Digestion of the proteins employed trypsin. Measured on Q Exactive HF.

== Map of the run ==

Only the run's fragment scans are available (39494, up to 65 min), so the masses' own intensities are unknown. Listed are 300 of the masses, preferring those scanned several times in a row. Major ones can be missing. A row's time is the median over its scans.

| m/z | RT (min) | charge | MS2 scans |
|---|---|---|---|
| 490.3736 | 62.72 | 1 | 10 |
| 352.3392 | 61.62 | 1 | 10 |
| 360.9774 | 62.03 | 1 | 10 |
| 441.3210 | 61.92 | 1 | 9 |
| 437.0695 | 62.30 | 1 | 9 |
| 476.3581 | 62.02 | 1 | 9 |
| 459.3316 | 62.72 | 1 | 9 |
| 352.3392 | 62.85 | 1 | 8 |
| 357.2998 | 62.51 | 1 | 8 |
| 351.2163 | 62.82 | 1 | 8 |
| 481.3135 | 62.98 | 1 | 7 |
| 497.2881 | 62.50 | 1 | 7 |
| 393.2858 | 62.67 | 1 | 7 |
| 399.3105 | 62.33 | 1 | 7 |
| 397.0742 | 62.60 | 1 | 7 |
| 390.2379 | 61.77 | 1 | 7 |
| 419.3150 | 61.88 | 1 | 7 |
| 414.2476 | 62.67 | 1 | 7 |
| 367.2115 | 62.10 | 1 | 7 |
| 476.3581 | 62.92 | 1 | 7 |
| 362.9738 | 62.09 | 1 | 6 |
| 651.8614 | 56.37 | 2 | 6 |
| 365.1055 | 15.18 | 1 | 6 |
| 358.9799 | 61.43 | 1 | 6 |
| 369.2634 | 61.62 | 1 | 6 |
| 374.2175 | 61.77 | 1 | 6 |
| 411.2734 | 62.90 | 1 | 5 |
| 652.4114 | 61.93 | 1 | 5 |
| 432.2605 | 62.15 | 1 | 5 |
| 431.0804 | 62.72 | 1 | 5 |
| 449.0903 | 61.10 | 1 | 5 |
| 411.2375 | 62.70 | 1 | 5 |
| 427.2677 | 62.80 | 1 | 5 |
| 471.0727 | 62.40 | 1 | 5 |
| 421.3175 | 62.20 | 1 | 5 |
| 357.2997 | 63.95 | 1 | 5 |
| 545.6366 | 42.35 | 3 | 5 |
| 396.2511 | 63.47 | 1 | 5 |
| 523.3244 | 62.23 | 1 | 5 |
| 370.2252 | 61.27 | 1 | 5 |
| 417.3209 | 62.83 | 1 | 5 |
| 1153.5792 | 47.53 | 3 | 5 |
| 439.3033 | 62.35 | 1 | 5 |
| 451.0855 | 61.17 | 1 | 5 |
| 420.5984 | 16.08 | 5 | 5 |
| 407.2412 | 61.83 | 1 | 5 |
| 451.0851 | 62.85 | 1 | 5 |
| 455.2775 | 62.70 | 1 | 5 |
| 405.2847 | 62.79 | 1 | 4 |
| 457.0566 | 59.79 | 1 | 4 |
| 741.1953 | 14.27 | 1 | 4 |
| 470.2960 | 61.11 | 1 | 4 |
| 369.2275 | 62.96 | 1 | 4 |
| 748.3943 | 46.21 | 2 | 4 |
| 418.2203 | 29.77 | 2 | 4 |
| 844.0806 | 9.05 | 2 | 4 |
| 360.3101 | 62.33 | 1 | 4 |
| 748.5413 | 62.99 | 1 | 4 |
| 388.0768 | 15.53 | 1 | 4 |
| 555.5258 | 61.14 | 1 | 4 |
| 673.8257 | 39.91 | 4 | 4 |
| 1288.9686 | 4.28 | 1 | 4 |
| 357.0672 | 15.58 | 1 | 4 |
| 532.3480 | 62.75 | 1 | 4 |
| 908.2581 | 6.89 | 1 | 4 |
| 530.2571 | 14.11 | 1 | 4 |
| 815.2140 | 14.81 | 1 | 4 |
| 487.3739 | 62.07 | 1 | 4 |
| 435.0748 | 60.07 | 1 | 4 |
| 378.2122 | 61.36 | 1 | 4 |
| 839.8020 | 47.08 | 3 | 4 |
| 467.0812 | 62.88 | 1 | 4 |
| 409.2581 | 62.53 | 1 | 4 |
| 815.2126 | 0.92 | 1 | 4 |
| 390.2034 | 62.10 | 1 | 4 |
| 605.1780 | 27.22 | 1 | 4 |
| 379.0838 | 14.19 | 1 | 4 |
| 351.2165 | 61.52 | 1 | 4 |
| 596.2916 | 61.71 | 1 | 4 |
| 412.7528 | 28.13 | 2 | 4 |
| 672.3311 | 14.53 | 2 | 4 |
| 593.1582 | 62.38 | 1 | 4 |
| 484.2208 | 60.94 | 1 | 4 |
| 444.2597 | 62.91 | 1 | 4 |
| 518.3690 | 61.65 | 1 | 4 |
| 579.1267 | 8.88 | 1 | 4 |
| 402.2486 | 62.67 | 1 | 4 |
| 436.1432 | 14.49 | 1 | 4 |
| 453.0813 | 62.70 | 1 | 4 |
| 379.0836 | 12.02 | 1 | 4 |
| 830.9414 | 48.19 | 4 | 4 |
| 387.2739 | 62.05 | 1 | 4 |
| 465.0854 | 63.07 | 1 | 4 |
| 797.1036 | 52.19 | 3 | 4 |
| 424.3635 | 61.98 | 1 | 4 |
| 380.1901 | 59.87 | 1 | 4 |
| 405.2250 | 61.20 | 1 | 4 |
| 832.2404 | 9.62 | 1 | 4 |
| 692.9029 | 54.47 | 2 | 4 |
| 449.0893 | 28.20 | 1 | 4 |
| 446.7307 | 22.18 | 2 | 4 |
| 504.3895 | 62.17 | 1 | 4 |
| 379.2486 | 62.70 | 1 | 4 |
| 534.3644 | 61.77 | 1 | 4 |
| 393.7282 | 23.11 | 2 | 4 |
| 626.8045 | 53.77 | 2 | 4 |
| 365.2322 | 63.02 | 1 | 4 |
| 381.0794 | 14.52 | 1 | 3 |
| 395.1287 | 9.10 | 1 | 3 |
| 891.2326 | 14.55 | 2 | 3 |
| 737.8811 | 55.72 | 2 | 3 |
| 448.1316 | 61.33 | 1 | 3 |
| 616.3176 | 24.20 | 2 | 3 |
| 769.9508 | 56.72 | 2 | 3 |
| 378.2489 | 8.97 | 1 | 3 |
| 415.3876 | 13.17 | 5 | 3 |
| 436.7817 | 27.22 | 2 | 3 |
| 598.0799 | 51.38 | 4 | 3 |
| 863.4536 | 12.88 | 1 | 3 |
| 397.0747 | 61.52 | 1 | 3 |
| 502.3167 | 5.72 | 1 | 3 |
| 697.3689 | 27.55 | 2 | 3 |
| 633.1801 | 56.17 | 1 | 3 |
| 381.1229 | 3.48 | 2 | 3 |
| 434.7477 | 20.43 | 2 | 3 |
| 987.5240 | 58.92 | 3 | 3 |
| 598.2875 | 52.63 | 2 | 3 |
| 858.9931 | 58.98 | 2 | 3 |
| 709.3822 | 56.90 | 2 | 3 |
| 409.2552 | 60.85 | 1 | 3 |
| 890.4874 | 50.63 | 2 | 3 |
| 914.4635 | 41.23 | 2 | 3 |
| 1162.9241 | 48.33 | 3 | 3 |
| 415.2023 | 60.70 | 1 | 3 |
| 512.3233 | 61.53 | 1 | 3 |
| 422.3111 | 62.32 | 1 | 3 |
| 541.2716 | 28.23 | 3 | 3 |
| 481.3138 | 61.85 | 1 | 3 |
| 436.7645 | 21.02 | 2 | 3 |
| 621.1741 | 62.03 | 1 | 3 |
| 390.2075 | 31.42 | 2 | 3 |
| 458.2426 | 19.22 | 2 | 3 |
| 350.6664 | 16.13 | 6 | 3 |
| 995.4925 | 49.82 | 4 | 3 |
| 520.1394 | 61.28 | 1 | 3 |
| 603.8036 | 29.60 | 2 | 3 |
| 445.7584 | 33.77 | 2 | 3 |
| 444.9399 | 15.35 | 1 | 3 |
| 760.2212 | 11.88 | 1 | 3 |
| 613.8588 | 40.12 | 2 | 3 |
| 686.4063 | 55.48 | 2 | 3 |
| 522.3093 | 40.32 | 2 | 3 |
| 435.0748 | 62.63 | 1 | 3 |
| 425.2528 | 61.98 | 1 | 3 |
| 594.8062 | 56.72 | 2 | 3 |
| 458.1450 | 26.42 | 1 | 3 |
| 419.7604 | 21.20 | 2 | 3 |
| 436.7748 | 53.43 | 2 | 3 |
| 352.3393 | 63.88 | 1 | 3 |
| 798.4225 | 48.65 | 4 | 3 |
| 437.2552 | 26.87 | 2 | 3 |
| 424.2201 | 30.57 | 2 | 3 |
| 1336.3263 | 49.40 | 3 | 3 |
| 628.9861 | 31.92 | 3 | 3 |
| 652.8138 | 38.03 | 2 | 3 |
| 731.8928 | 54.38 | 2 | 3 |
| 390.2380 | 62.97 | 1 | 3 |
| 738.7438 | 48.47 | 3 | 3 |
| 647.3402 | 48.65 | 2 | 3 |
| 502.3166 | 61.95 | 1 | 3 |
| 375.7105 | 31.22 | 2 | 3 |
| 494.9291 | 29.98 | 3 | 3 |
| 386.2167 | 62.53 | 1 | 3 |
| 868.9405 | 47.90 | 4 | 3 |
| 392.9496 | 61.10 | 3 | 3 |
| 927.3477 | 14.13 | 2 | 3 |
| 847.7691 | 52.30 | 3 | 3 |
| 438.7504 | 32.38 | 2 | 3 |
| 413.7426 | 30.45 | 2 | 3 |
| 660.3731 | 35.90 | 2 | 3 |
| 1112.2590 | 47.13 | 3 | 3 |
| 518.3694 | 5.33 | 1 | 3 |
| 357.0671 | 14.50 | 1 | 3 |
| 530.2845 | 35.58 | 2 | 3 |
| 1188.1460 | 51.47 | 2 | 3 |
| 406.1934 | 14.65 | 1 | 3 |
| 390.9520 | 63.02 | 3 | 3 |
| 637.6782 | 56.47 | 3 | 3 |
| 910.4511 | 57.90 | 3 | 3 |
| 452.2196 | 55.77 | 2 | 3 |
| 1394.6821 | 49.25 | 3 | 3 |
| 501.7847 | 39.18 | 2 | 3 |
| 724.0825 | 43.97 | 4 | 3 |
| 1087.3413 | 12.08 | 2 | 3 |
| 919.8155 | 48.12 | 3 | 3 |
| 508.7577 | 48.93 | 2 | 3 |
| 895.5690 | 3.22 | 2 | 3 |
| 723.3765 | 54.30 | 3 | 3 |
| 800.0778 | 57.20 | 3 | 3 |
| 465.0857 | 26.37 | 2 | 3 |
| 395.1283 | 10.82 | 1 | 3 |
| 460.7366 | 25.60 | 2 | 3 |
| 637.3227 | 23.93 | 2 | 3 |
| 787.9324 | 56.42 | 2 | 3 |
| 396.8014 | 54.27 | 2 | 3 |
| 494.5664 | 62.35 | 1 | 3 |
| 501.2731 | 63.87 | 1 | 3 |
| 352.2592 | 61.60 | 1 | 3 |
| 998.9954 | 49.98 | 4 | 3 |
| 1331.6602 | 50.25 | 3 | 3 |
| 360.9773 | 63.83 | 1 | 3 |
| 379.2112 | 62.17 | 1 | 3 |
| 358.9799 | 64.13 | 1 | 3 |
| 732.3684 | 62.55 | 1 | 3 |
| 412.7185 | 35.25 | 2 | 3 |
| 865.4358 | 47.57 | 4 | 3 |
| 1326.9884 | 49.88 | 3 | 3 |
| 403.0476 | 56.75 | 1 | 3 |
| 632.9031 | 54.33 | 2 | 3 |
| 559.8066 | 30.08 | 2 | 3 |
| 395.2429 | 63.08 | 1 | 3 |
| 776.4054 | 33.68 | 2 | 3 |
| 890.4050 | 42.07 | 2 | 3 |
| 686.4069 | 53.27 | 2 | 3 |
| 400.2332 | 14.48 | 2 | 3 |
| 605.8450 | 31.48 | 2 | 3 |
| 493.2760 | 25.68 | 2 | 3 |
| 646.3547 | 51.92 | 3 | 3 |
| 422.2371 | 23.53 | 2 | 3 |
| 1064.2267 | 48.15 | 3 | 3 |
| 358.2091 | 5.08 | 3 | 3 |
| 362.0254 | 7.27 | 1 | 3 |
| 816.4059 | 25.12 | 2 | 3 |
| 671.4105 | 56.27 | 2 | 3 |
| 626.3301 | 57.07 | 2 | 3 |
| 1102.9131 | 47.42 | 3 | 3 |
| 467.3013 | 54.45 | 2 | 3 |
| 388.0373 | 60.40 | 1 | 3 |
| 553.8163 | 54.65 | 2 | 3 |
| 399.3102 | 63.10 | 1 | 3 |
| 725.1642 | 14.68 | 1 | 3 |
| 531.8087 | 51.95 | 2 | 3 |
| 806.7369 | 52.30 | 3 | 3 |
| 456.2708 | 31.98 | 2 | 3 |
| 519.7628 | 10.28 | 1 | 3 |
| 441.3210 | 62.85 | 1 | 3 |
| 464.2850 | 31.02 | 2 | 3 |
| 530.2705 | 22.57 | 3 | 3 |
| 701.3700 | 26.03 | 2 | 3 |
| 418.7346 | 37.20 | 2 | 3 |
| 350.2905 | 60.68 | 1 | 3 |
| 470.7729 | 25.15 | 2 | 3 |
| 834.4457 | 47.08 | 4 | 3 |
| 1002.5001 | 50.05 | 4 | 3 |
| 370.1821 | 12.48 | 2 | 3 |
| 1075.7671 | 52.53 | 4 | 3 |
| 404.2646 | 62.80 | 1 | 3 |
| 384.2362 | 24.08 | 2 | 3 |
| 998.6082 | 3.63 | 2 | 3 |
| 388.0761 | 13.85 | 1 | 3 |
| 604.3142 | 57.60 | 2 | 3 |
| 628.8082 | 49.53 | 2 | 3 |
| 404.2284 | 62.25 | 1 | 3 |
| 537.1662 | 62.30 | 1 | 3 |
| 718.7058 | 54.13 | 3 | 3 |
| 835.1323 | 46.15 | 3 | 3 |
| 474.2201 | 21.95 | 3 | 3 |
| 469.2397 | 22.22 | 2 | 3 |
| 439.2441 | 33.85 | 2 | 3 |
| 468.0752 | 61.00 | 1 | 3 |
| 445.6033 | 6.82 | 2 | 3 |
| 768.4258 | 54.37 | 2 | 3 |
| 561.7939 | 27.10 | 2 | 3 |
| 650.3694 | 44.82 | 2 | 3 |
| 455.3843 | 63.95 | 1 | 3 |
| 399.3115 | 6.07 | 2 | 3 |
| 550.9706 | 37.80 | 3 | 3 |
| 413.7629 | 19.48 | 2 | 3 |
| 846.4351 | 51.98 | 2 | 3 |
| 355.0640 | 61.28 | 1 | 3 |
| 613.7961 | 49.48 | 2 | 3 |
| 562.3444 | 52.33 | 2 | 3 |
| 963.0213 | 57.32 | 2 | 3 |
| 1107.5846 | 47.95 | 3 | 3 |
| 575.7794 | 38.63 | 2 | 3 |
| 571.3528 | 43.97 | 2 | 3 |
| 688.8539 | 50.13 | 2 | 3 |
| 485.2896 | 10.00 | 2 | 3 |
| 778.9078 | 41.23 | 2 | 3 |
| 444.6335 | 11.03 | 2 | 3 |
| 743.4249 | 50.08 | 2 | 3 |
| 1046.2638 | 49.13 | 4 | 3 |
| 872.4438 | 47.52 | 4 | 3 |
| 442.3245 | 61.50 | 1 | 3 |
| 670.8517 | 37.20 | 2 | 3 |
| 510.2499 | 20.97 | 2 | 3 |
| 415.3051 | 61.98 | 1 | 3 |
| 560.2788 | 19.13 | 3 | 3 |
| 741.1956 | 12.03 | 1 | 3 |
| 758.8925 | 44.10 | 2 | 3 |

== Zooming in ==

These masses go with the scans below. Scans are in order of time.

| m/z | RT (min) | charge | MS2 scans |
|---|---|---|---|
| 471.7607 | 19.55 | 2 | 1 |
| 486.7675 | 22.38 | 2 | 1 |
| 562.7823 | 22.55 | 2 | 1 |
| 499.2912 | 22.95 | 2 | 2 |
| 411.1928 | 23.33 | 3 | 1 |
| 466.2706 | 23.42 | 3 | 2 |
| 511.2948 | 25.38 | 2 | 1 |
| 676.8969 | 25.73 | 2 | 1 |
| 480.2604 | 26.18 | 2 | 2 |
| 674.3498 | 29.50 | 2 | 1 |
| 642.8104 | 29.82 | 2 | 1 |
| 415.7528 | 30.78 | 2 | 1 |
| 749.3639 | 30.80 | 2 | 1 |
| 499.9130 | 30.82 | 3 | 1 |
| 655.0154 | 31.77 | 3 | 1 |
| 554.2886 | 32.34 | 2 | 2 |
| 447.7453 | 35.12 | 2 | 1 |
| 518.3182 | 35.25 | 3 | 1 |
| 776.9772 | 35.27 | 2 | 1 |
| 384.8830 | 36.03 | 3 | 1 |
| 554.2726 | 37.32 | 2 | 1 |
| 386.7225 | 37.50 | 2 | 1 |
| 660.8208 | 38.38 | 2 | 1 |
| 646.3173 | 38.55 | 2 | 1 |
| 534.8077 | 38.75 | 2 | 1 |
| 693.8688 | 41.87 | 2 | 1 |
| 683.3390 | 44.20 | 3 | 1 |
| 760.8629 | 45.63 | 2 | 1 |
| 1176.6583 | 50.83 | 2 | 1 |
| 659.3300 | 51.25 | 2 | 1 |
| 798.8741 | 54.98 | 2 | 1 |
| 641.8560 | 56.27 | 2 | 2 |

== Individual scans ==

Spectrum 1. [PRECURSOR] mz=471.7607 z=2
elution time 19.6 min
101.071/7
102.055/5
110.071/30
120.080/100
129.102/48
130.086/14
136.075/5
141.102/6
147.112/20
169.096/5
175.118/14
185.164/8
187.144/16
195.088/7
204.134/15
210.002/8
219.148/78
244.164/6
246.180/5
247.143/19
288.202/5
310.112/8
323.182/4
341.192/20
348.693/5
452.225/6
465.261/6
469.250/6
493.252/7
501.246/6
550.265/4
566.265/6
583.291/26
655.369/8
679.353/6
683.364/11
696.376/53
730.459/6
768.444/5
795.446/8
Best hit: FVINQHGK
ID confidence: 99%
Interpreted peaks: 147.112 y1 | 204.134 y2 | 341.192 y3 | 469.250 y4 | 583.291 y5 | 696.376 y6 | 348.693 y6++ | 795.446 y7 | 247.143 b2 | 129.102 y1-H2O | 130.086 y1-NH3 | 323.182 y3-H2O | 452.225 y4-NH3 | 566.265 y5-NH3 | 679.353 y6-NH3 | 219.148 a2 | 195.088 int HG | 493.252 int INQH | 101.071 immonium Q | 110.071 immonium H | 120.080 immonium F

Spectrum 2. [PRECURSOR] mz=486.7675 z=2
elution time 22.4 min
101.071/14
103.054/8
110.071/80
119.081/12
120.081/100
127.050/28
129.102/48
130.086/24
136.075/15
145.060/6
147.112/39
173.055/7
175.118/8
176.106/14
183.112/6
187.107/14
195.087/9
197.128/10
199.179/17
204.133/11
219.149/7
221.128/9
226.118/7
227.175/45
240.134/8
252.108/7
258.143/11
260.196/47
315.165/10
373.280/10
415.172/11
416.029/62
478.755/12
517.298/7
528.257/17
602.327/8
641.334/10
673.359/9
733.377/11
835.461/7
Best hit: HGGYLLQGK
ID confidence: 99%
Interpreted peaks: 147.112 y1 | 204.133 y2 | 835.461 y8 | 195.087 b2 | 252.108 b3 | 415.172 b4 | 528.257 b5 | 641.334 b6 | 129.102 y1-H2O | 130.086 y1-NH3 | 187.107 y2-NH3 | 315.165 y3-NH3 | 101.071 immonium Q | 110.071 immonium H | 136.075 immonium Y

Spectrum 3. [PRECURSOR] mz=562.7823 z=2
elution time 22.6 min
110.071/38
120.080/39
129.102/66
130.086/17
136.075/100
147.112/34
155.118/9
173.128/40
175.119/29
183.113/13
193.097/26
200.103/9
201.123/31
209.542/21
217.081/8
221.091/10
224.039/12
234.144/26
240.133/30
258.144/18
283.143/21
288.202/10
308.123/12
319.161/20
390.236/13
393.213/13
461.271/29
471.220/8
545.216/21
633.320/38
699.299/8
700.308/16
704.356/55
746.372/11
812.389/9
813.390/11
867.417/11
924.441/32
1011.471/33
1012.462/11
Best hit: LSGYAGDAGVSK
ID confidence: 99%
Interpreted peaks: 147.112 y1 | 234.144 y2 | 390.236 y4 | 461.271 y5 | 633.320 y7 | 704.356 y8 | 867.417 y9 | 924.441 y10 | 1011.471 y11 | 201.123 b2 | 258.144 b3 | 129.102 y1-H2O | 130.086 y1-NH3 | 183.113 b2-H2O | 240.133 b3-H2O | 173.128 a2 | 193.097 int GY-CO | 221.091 int GY | 308.123 int SGY | 136.075 immonium Y

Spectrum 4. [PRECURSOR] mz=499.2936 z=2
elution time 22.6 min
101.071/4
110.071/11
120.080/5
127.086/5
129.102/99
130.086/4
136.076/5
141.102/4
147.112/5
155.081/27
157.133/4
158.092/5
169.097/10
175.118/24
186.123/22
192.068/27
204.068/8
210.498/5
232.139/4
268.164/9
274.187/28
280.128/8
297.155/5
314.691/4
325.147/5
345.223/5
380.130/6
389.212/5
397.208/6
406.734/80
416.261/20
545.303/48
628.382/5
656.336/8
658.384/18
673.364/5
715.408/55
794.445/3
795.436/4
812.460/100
Best hit: GKPGIEALGR
ID confidence: 99%
Interpreted peaks: 175.118 y1 | 232.139 y2 | 345.223 y3 | 416.261 y4 | 545.303 y5 | 658.384 y6 | 715.408 y7 | 812.460 y8 | 406.734 y8++ | 186.123 b2 | 158.092 y1-NH3 | 794.445 y8-H2O | 795.436 y8-NH3 | 169.097 b2-NH3 | 127.086 int PG-CO | 155.081 int PG | 268.164 int PGI | 397.208 int PGIE

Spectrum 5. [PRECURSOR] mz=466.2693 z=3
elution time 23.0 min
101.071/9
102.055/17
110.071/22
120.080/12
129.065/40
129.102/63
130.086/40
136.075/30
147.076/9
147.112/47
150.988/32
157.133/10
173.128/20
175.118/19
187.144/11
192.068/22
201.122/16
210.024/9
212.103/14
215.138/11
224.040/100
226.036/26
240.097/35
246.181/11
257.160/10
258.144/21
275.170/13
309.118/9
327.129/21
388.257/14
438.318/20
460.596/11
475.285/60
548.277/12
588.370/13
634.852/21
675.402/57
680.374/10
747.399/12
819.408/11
Best hit: KYRPTAGYLTVK
ID confidence: 90%
Interpreted peaks: 147.112 y1 | 246.181 y2 | 634.852 y11++ | 129.102 y1-H2O | 130.086 y1-NH3 | 460.596 precursor-NH3+++ | 136.075 immonium Y

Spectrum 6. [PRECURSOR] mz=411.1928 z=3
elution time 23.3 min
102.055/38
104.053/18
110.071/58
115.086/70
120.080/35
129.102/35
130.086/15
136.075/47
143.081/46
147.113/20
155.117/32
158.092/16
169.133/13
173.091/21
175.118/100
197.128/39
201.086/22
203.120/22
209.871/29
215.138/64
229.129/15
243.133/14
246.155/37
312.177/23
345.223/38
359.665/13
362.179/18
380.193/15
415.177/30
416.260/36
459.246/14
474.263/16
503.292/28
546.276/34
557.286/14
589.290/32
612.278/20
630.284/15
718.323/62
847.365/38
Best hit: AAELEGDSFHR
ID confidence: 90%
Interpreted peaks: 175.118 y1 | 312.177 y2 | 459.246 y3 | 546.276 y4 | 718.323 y6 | 359.665 y6++ | 847.365 y7 | 143.081 b2 | 158.092 y1-NH3 | 415.177 y7-H2O++ | 115.086 a2 | 173.091 int AE-CO | 201.086 int AE | 215.138 int EL-CO | 243.133 int EL | 102.055 immonium E | 110.071 immonium H | 120.080 immonium F

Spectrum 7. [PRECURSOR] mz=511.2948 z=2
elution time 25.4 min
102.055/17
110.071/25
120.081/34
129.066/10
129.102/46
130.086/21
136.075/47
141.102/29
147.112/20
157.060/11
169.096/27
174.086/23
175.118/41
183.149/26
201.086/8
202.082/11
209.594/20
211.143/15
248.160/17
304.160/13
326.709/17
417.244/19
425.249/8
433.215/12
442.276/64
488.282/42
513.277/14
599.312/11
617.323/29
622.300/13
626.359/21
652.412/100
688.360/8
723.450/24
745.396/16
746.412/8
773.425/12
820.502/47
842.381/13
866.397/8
Best hit: NSPAPIPVAR
ID confidence: 99%
Interpreted peaks: 175.118 y1 | 442.276 y4 | 652.412 y6 | 326.709 y6++ | 723.450 y7 | 820.502 y8 | 202.082 b2 | 425.249 y4-NH3 | 174.086 a2

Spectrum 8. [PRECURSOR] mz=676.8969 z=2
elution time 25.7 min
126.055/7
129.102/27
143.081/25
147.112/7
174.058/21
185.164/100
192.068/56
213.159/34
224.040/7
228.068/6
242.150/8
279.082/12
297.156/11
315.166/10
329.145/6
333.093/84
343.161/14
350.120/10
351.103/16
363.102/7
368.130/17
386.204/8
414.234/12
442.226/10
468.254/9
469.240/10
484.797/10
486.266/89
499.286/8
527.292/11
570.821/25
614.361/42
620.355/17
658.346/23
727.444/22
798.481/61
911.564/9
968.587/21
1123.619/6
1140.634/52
Best hit: IVGDGIAIKPAGNK
ID confidence: 99%
Interpreted peaks: 147.112 y1 | 486.266 y5 | 614.361 y6 | 727.444 y7 | 798.481 y8 | 911.564 y9 | 968.587 y10 | 484.797 y10++ | 1140.634 y12 | 570.821 y12++ | 620.355 y13++ | 213.159 b2 | 442.226 b5 | 129.102 y1-H2O | 469.240 y5-NH3 | 185.164 a2 | 414.234 a5 | 242.150 int GIA | 329.145 int VGDG | 343.161 int GDGI

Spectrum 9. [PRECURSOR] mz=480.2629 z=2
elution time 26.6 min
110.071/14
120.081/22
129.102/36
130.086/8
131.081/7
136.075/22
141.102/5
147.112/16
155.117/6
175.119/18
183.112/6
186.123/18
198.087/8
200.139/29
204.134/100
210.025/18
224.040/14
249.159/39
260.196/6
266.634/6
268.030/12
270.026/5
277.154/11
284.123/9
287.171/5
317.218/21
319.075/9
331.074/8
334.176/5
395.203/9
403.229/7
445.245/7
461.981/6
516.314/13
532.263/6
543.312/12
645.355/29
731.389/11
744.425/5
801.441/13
Best hit: ASGVELVER
ID confidence: 99%
Interpreted peaks: 175.119 y1 | 403.229 y3 | 516.314 y4 | 645.355 y5 | 744.425 y6 | 801.441 y7 | 198.087 b3-H2O | 131.081 a2

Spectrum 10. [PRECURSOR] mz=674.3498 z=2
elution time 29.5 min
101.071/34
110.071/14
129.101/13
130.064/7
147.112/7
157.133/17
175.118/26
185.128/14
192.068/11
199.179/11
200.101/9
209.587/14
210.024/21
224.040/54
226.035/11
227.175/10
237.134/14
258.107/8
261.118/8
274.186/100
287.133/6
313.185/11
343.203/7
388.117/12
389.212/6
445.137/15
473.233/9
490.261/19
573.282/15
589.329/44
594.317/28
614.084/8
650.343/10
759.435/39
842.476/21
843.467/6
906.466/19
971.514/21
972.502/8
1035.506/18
Best hit: LAQEM(+15.99)GIVTDVR
ID confidence: 99%
Interpreted peaks: 175.118 y1 | 274.186 y2 | 389.212 y3 | 490.261 y4 | 589.329 y5 | 759.435 y7 | 906.466 y8 | 1035.506 y9 | 185.128 b2 | 313.185 b3 | 473.233 y4-NH3 | 971.514 y9-CH4SO | 573.282 y10-H2O++ | 157.133 a2 | 200.101 int AQ | 258.107 int QE | 101.071 immonium Q

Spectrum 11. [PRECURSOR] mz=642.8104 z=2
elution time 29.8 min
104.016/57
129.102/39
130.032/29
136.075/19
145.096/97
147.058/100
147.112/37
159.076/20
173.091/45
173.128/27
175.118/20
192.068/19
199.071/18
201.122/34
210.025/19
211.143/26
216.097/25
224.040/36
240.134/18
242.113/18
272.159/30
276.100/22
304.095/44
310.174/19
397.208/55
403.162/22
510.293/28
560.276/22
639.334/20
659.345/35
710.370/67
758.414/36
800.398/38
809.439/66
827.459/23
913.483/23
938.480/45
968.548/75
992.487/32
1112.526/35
Best hit: TAC[+71.0371]EVAEISYK
ID confidence: 90%
Interpreted peaks: 147.112 y1 | 310.174 y2 | 397.208 y3 | 510.293 y4 | 639.334 y5 | 710.370 y6 | 809.439 y7 | 938.480 y8 | 1112.526 y9 | 173.091 b2 | 129.102 y1-H2O | 145.096 a2 | 403.162 int C[+71.0371]EV | 136.075 immonium Y

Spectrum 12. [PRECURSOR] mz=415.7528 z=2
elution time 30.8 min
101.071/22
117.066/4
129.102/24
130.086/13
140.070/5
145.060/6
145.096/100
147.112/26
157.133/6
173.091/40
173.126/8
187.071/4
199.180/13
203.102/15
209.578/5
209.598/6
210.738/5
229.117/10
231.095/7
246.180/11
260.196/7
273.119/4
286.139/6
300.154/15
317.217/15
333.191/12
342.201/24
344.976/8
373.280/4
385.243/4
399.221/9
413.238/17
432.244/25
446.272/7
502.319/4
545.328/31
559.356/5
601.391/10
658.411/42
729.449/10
Best hit: TALLDAVK
ID confidence: 50%
Close rivals: TALIDAVK (50%)
The I/L forms fit the peaks equally well.
Interpreted peaks (top candidate): 147.112 y1 | 246.180 y2 | 317.217 y3 | 432.244 y4 | 545.328 y5 | 658.411 y6 | 729.449 y7 | 173.091 b2 | 129.102 y1-H2O | 130.086 y1-NH3 | 145.096 a2 | 187.071 int DA | 229.117 int LD | 286.139 int DAV | 300.154 int LDA | 342.201 int LLD | 399.221 int LDAV | 413.238 int ALLD

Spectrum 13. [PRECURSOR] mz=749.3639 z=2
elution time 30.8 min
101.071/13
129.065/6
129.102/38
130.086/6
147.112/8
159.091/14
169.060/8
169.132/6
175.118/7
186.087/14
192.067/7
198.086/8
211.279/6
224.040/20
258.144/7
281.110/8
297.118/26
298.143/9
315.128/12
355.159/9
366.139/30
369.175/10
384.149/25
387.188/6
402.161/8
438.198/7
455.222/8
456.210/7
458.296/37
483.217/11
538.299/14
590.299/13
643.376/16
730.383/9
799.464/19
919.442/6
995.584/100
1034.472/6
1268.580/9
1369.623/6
Best hit: KTYADESLWQEK
ID confidence: 90%
Interpreted peaks: 147.112 y1 | 590.299 y4 | 919.442 y7 | 1034.472 y8 | 1268.580 y10 | 1369.623 y11 | 129.102 y1-H2O | 130.086 y1-NH3 | 258.144 y2-H2O | 387.188 y3-NH3 | 101.071 immonium Q | 159.091 immonium W
Looks chimeric with: EGQSVPVGVGQPTLK, 2+, precursor 748.41. Ions: 315.128 b3 | 402.161 b4 | 458.296 y4 | 643.376 y6 | 799.464 y8 | 995.584 y10

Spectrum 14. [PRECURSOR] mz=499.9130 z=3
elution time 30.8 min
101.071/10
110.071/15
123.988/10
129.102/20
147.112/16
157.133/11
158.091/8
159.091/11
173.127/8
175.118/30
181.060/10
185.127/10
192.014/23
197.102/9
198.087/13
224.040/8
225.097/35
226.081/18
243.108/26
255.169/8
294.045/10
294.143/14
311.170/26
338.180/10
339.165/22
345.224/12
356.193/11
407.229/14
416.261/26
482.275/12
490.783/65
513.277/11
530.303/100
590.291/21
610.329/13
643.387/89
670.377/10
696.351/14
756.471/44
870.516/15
Best hit: KTYADESLWQEK
ID confidence: 60%
Interpreted peaks: 147.112 y1 | 590.291 y4 | 129.102 y1-H2O | 101.071 immonium Q | 159.091 immonium W
Looks chimeric with: QNIINAGLR, 2+, precursor 499.79. Ions: 175.118 y1 | 243.108 b2 | 345.224 y3 | 356.193 b3 | 416.261 y4 | 530.303 y5 | 643.387 y6 | 756.471 y7 | 870.516 y8

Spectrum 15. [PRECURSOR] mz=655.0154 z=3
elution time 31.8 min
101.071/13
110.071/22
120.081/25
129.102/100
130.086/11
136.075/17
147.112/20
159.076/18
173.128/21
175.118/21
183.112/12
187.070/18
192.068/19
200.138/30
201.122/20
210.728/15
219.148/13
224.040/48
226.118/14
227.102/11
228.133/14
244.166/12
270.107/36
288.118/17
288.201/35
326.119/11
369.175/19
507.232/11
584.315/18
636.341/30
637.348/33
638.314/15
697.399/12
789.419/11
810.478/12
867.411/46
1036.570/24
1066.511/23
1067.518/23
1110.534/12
Best hit: DATVIQQGNPELIAQHTK
ID confidence: 90%
Interpreted peaks: 147.112 y1 | 584.315 y5 | 697.399 y6 | 810.478 y7 | 1036.570 y9 | 187.070 b2 | 288.118 b3 | 129.102 y1-H2O | 130.086 y1-NH3 | 270.107 b3-H2O | 369.175 b4-H2O | 159.076 a2 | 101.071 immonium Q | 110.071 immonium H

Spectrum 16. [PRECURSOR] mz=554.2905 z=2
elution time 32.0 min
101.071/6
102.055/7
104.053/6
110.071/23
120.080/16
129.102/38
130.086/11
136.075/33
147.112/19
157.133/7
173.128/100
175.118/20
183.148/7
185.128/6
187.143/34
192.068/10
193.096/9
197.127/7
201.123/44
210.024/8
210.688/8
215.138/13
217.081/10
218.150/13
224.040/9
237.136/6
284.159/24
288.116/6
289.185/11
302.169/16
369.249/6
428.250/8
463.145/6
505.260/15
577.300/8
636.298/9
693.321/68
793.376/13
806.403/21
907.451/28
Best hit: SLTLGMSEAAK
ID confidence: 99%
Interpreted peaks: 147.112 y1 | 218.150 y2 | 289.185 y3 | 505.260 y5 | 636.298 y6 | 693.321 y7 | 806.403 y8 | 907.451 y9 | 201.123 b2 | 302.169 b3 | 129.102 y1-H2O | 130.086 y1-NH3 | 284.159 b3-H2O | 173.128 a2 | 187.143 int LT-CO | 197.127 int LT-H2O | 215.138 int LT | 217.081 int SE | 288.116 int SEA | 102.055 immonium E | 104.053 immonium M

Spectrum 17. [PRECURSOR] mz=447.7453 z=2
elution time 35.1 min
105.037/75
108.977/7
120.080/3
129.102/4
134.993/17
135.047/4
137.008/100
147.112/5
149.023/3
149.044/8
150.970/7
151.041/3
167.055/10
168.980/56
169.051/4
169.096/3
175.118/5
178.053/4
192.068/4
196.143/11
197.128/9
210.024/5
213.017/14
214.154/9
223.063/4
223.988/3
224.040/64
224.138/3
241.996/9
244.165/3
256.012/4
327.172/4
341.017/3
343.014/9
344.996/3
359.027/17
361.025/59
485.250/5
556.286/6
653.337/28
Best hit: QLPAFYR
ID confidence: 90%
Interpreted peaks: 175.118 y1 | 485.250 y3 | 556.286 y4 | 653.337 y5 | 327.172 y5++ | 224.138 b2-H2O | 214.154 a2 | 120.080 immonium F

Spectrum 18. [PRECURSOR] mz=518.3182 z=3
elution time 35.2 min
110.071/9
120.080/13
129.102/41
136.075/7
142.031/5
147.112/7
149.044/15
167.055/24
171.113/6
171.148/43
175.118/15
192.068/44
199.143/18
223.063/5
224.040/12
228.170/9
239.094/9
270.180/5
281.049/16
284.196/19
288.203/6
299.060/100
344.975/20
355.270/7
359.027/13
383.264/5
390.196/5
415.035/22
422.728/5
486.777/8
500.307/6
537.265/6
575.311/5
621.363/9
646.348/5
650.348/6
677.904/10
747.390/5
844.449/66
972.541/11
Best hit: VVLGLVKPTAGTLER
ID confidence: 99%
Interpreted peaks: 175.118 y1 | 575.311 y5 | 646.348 y6 | 747.390 y7 | 844.449 y8 | 422.728 y8++ | 972.541 y9 | 486.777 y9++ | 621.363 y12++ | 677.904 y13++ | 199.143 b2 | 171.148 a2 | 270.180 int VLG | 284.196 int LGL | 383.264 int VLGL

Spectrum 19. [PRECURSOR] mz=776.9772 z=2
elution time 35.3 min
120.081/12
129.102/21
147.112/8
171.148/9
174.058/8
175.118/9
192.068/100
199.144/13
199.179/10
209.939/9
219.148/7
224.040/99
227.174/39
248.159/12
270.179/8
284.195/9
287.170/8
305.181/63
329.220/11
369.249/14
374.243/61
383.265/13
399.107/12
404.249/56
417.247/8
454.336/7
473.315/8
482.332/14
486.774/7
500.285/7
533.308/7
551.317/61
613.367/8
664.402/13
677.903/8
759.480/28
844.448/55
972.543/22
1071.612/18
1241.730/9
The same neutral mass as scan 18, in a different charge state and at about the same time. The peaks in common include scan 18's b2, y1, y8, y9, y9++ and y13++.
Best hit: VVLGLVKPTAGTLER
ID confidence: 99%
Interpreted peaks: 175.118 y1 | 417.247 y3 | 844.448 y8 | 972.543 y9 | 486.774 y9++ | 1071.612 y10 | 677.903 y13++ | 199.144 b2 | 369.249 b4 | 482.332 b5 | 500.285 y4-H2O | 171.148 a2 | 454.336 a5 | 270.179 int VLG | 284.195 int LGL | 383.265 int VLGL

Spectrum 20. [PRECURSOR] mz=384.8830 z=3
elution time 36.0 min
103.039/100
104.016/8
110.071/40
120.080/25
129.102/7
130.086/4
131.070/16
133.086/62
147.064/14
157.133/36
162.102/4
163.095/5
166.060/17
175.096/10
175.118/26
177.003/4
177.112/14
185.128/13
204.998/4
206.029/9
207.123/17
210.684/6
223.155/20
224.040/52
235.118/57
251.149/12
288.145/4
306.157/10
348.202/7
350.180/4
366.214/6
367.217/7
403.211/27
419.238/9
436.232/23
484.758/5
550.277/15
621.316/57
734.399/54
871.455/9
Best hit: LAPHIAFPMR
ID confidence: 99%
Interpreted peaks: 175.118 y1 | 306.157 y2 | 403.211 y3 | 550.277 y4 | 621.316 y5 | 734.399 y6 | 871.455 y7 | 436.232 y7++ | 484.758 y8++ | 185.128 b2 | 419.238 b4 | 288.145 y2-H2O | 157.133 a2 | 207.123 int PH-CO | 223.155 int HI-CO | 235.118 int PH | 251.149 int HI | 348.202 int PHI | 110.071 immonium H | 120.080 immonium F

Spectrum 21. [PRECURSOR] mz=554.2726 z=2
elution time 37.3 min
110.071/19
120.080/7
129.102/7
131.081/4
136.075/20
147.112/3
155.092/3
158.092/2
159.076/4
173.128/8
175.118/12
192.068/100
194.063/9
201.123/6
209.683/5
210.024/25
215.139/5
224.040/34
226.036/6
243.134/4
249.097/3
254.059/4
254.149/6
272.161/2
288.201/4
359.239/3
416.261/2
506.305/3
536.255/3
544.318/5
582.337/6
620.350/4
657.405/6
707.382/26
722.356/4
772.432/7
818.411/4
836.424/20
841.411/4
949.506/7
Best hit: N(+0.98)GYDLQQLR
ID confidence: 85%
Interpreted peaks: 175.118 y1 | 288.201 y2 | 416.261 y3 | 544.318 y4 | 657.405 y5 | 772.432 y6 | 158.092 y1-NH3 | 136.075 immonium Y

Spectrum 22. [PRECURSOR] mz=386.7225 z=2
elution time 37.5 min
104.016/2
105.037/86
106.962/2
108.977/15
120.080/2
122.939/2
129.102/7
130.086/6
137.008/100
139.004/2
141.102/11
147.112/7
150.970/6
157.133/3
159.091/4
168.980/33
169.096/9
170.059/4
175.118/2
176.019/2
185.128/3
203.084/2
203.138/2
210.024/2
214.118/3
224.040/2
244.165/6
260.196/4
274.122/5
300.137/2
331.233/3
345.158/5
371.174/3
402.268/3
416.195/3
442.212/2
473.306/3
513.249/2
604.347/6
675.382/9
Best hit: PAMAAALK
ID confidence: 99%
Interpreted peaks: 147.112 y1 | 260.196 y2 | 331.233 y3 | 402.268 y4 | 473.306 y5 | 604.347 y6 | 675.382 y7 | 169.096 b2 | 300.137 b3 | 371.174 b4 | 442.212 b5 | 513.249 b6 | 129.102 y1-H2O | 130.086 y1-NH3 | 141.102 a2

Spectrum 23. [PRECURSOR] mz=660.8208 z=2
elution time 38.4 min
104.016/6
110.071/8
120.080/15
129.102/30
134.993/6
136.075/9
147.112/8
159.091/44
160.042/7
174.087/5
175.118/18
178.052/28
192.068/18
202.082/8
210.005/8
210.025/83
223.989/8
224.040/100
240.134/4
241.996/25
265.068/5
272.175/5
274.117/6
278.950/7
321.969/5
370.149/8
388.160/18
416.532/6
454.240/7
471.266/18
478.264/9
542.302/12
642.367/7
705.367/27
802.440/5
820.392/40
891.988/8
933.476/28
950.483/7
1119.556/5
Best hit: NSWIDYAPAQR
ID confidence: 99%
Interpreted peaks: 175.118 y1 | 471.266 y4 | 542.302 y5 | 705.367 y6 | 820.392 y7 | 933.476 y8 | 1119.556 y9 | 202.082 b2 | 388.160 b3 | 454.240 y4-NH3 | 370.149 b3-H2O | 174.087 a2 | 240.134 int APA | 136.075 immonium Y | 159.091 immonium W

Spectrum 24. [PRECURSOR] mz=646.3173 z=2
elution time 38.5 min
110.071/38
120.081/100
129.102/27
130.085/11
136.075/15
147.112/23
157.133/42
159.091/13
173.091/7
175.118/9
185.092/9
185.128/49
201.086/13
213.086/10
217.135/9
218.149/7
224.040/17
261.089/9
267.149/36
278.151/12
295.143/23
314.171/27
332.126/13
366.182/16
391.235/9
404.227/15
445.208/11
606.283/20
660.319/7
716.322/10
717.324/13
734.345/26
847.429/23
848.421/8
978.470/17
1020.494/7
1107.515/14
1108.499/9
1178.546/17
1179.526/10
Best hit: IAEMIQSDWAK
ID confidence: 90%
Interpreted peaks: 147.112 y1 | 218.149 y2 | 404.227 y3 | 606.283 y5 | 734.345 y6 | 847.429 y7 | 978.470 y8 | 1107.515 y9 | 1178.546 y10 | 185.128 b2 | 314.171 b3 | 445.208 b4 | 129.102 y1-H2O | 130.085 y1-NH3 | 717.324 y6-NH3 | 157.133 a2 | 173.091 int AE-CO | 201.086 int AE | 261.089 int EM | 332.126 int AEM | 159.091 immonium W

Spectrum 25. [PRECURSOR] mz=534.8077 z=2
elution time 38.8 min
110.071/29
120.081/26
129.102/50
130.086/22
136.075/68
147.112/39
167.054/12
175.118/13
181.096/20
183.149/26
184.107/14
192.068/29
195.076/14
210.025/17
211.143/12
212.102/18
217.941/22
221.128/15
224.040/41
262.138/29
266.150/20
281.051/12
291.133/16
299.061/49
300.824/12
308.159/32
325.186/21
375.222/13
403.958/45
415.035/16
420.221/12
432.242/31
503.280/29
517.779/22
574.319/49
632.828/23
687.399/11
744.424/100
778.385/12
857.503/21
Best hit: NPLGLAAGLDK
ID confidence: 99%
Interpreted peaks: 147.112 y1 | 262.138 y2 | 375.222 y3 | 432.242 y4 | 503.280 y5 | 574.319 y6 | 687.399 y7 | 744.424 y8 | 857.503 y9 | 212.102 b2 | 325.186 b3 | 129.102 y1-H2O | 130.086 y1-NH3 | 195.076 b2-NH3 | 308.159 b3-NH3 | 184.107 a2 | 183.149 int PL-CO | 211.143 int PL

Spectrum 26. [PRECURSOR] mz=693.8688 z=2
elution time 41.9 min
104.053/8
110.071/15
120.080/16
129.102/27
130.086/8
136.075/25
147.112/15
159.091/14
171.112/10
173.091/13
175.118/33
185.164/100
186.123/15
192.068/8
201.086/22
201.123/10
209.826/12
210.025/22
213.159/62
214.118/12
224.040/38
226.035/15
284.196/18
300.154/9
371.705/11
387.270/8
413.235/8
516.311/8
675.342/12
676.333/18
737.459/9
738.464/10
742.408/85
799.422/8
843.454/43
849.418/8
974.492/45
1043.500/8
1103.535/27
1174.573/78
Best hit: LVAEMTPEELVR
ID confidence: 99%
Interpreted peaks: 175.118 y1 | 387.270 y3 | 516.311 y4 | 742.408 y6 | 371.705 y6++ | 843.454 y7 | 974.492 y8 | 1103.535 y9 | 1174.573 y10 | 213.159 b2 | 284.196 b3 | 413.235 b4 | 185.164 a2 | 171.112 int VA | 173.091 int AE-CO | 201.086 int AE | 300.154 int VAE | 104.053 immonium M

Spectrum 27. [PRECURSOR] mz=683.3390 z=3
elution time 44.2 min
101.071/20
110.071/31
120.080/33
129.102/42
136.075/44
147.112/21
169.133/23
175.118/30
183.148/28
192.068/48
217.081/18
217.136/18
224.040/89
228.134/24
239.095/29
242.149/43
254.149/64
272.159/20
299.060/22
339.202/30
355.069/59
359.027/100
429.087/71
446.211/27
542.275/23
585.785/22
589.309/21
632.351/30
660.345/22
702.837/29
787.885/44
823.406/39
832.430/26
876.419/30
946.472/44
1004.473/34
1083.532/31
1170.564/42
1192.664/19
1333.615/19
Best hit: GTLMAGLAYSHNAEWGTIR
ID confidence: 50%
Close rivals: GTLMAGLAYSHNAEWGTLR (50%)
The I/L forms fit the peaks equally well.
Interpreted peaks (top candidate): 175.118 y1 | 632.351 y5 | 832.430 y7 | 946.472 y8 | 1083.532 y9 | 542.275 y9++ | 1170.564 y10 | 585.785 y10++ | 1333.615 y11 | 702.837 y12++ | 787.885 y14++ | 823.406 y15++ | 272.159 b3 | 254.149 b3-H2O | 242.149 int AGL | 110.071 immonium H | 136.075 immonium Y
Looks chimeric with: FRDAVASEQPLQVVGAINANHALLAK, 4+, precursor 683.88. Ions: 147.112 y1 | 589.309 b5 | 660.345 b6 | 876.419 b8 | 1004.473 b9

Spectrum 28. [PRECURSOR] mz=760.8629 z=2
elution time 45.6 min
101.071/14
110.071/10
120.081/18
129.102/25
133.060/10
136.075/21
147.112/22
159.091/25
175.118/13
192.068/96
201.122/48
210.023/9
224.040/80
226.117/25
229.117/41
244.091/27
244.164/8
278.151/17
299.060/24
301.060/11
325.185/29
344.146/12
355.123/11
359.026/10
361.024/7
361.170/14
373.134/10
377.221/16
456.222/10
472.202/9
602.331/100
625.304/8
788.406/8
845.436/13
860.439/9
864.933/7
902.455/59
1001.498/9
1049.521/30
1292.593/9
Best hit: VEDQFGGWPQVMK
ID confidence: 99%
Interpreted peaks: 147.112 y1 | 278.151 y2 | 377.221 y3 | 602.331 y5 | 788.406 y6 | 845.436 y7 | 902.455 y8 | 1049.521 y9 | 1292.593 y11 | 229.117 b2 | 344.146 b3 | 472.202 b4 | 129.102 y1-H2O | 201.122 a2 | 226.117 int PQ | 244.091 int DQ | 325.185 int PQV | 355.123 int EDQ-H2O | 373.134 int EDQ | 101.071 immonium Q | 120.081 immonium F | 159.091 immonium W

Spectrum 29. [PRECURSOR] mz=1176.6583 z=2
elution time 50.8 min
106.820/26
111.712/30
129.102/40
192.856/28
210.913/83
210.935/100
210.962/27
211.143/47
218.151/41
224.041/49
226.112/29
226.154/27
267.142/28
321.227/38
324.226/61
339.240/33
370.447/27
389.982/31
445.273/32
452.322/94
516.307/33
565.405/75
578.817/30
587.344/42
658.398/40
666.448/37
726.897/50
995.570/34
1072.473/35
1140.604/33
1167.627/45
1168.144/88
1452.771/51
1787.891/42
Best hit: KPLIITGSNAGSEAIIEAAANIAK
ID confidence: 99%
Interpreted peaks: 218.151 y2 | 445.273 y4 | 516.307 y5 | 587.344 y6 | 658.398 y7 | 1787.891 y19 | 226.154 b2 | 339.240 b3 | 452.322 b4 | 565.405 b5 | 666.448 b6 | 995.570 b10 | 1452.771 b15 | 726.897 b15++ | 129.102 y1-H2O | 321.227 b3-H2O | 1167.627 precursor-H2O++ | 1168.144 precursor-NH3++ | 211.143 int PL | 324.226 int PLI

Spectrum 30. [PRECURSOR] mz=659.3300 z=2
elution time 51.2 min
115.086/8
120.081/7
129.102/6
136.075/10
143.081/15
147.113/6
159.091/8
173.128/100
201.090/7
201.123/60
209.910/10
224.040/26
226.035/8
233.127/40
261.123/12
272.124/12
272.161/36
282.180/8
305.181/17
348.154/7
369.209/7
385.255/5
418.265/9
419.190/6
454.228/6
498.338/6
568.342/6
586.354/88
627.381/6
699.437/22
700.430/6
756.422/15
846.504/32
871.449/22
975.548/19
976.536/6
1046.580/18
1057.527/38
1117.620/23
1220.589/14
Best hit: PYWDEEILPR
ID confidence: 99%
Interpreted peaks: 385.255 y3 | 498.338 y4 | 627.381 y5 | 756.422 y6 | 871.449 y7 | 1057.527 y8 | 1220.589 y9 | 261.123 b2 | 233.127 a2 | 136.075 immonium Y | 159.091 immonium W

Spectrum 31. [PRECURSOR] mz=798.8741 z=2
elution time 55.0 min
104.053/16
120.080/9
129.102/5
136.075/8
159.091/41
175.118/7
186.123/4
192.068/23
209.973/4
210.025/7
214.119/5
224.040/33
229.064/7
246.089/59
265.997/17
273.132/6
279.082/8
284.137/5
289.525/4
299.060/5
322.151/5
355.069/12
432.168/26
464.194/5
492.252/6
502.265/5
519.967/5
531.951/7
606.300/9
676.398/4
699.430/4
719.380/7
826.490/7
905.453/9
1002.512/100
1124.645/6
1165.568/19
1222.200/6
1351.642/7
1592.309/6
Best hit: MNWYPWLNGPYR
ID confidence: 99%
Interpreted peaks: 175.118 y1 | 492.252 y4 | 606.300 y5 | 719.380 y6 | 905.453 y7 | 1002.512 y8 | 1165.568 y9 | 1351.642 y10 | 246.089 b2 | 432.168 b3 | 229.064 b2-NH3 | 284.137 int PW | 464.194 int NWY | 104.053 immonium M | 136.075 immonium Y | 159.091 immonium W

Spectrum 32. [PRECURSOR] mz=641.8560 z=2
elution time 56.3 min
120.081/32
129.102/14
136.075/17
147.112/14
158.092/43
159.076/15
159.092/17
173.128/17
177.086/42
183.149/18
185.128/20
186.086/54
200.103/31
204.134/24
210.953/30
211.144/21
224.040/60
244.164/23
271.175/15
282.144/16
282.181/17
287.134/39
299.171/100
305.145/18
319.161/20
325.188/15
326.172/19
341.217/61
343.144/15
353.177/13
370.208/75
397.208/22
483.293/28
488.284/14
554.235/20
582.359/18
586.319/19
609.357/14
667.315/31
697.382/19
Best hit: NALALVDPLAQSA
ID confidence: 99%
Interpreted peaks: 177.086 y2 | 305.145 y3 | 586.319 y6 | 186.086 b2 | 299.171 b3 | 370.208 b4 | 483.293 b5 | 582.359 b6 | 697.382 b7 | 159.076 y2-H2O | 287.134 y3-H2O | 282.144 b3-NH3 | 353.177 b4-NH3 | 158.092 a2 | 271.175 a3 | 183.149 int PL-CO | 185.128 int AL | 200.103 int AQ | 211.144 int PL | 282.181 int PLA | 326.172 int DPL | 397.208 int DPLA

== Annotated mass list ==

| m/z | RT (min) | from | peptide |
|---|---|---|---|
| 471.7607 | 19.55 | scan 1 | FVINQHGK |
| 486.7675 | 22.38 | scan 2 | HGGYLLQGK |
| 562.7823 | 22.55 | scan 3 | LSGYAGDAGVSK |
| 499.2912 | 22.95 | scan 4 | GKPGIEALGR |
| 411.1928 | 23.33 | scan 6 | AAELEGDSFHR |
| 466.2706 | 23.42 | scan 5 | KYRPTAGYLTVK |
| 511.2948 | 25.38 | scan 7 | NSPAPIPVAR |
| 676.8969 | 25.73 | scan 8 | IVGDGIAIKPAGNK |
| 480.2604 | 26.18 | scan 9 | ASGVELVER |
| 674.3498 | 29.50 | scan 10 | LAQEM(+15.99)GIVTDVR |
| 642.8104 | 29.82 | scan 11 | TAC[+71.0371]EVAEISYK |
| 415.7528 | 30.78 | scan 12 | TALLDAVK (I or L uncertain) |
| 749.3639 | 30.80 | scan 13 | KTYADESLWQEK |
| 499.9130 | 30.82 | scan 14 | KTYADESLWQEK (uncertain) |
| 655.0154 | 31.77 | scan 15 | DATVIQQGNPELIAQHTK |
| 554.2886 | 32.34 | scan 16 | SLTLGMSEAAK |
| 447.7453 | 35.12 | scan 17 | QLPAFYR |
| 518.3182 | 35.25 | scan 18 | VVLGLVKPTAGTLER |
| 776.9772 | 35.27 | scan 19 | VVLGLVKPTAGTLER |
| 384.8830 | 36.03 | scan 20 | LAPHIAFPMR |
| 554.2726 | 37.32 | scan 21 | N(+0.98)GYDLQQLR |
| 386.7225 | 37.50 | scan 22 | PAMAAALK |
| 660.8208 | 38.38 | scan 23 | NSWIDYAPAQR |
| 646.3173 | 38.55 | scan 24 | IAEMIQSDWAK |
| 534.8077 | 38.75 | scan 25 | NPLGLAAGLDK |
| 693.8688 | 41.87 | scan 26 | LVAEMTPEELVR |
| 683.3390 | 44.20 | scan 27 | GTLMAGLAYSHNAEWGTIR (I or L uncertain) |
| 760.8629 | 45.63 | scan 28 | VEDQFGGWPQVMK |
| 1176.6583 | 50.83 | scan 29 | KPLIITGSNAGSEAIIEAAANIAK |
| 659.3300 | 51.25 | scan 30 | PYWDEEILPR |
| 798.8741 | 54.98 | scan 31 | MNWYPWLNGPYR |
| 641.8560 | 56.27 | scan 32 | NALALVDPLAQSA |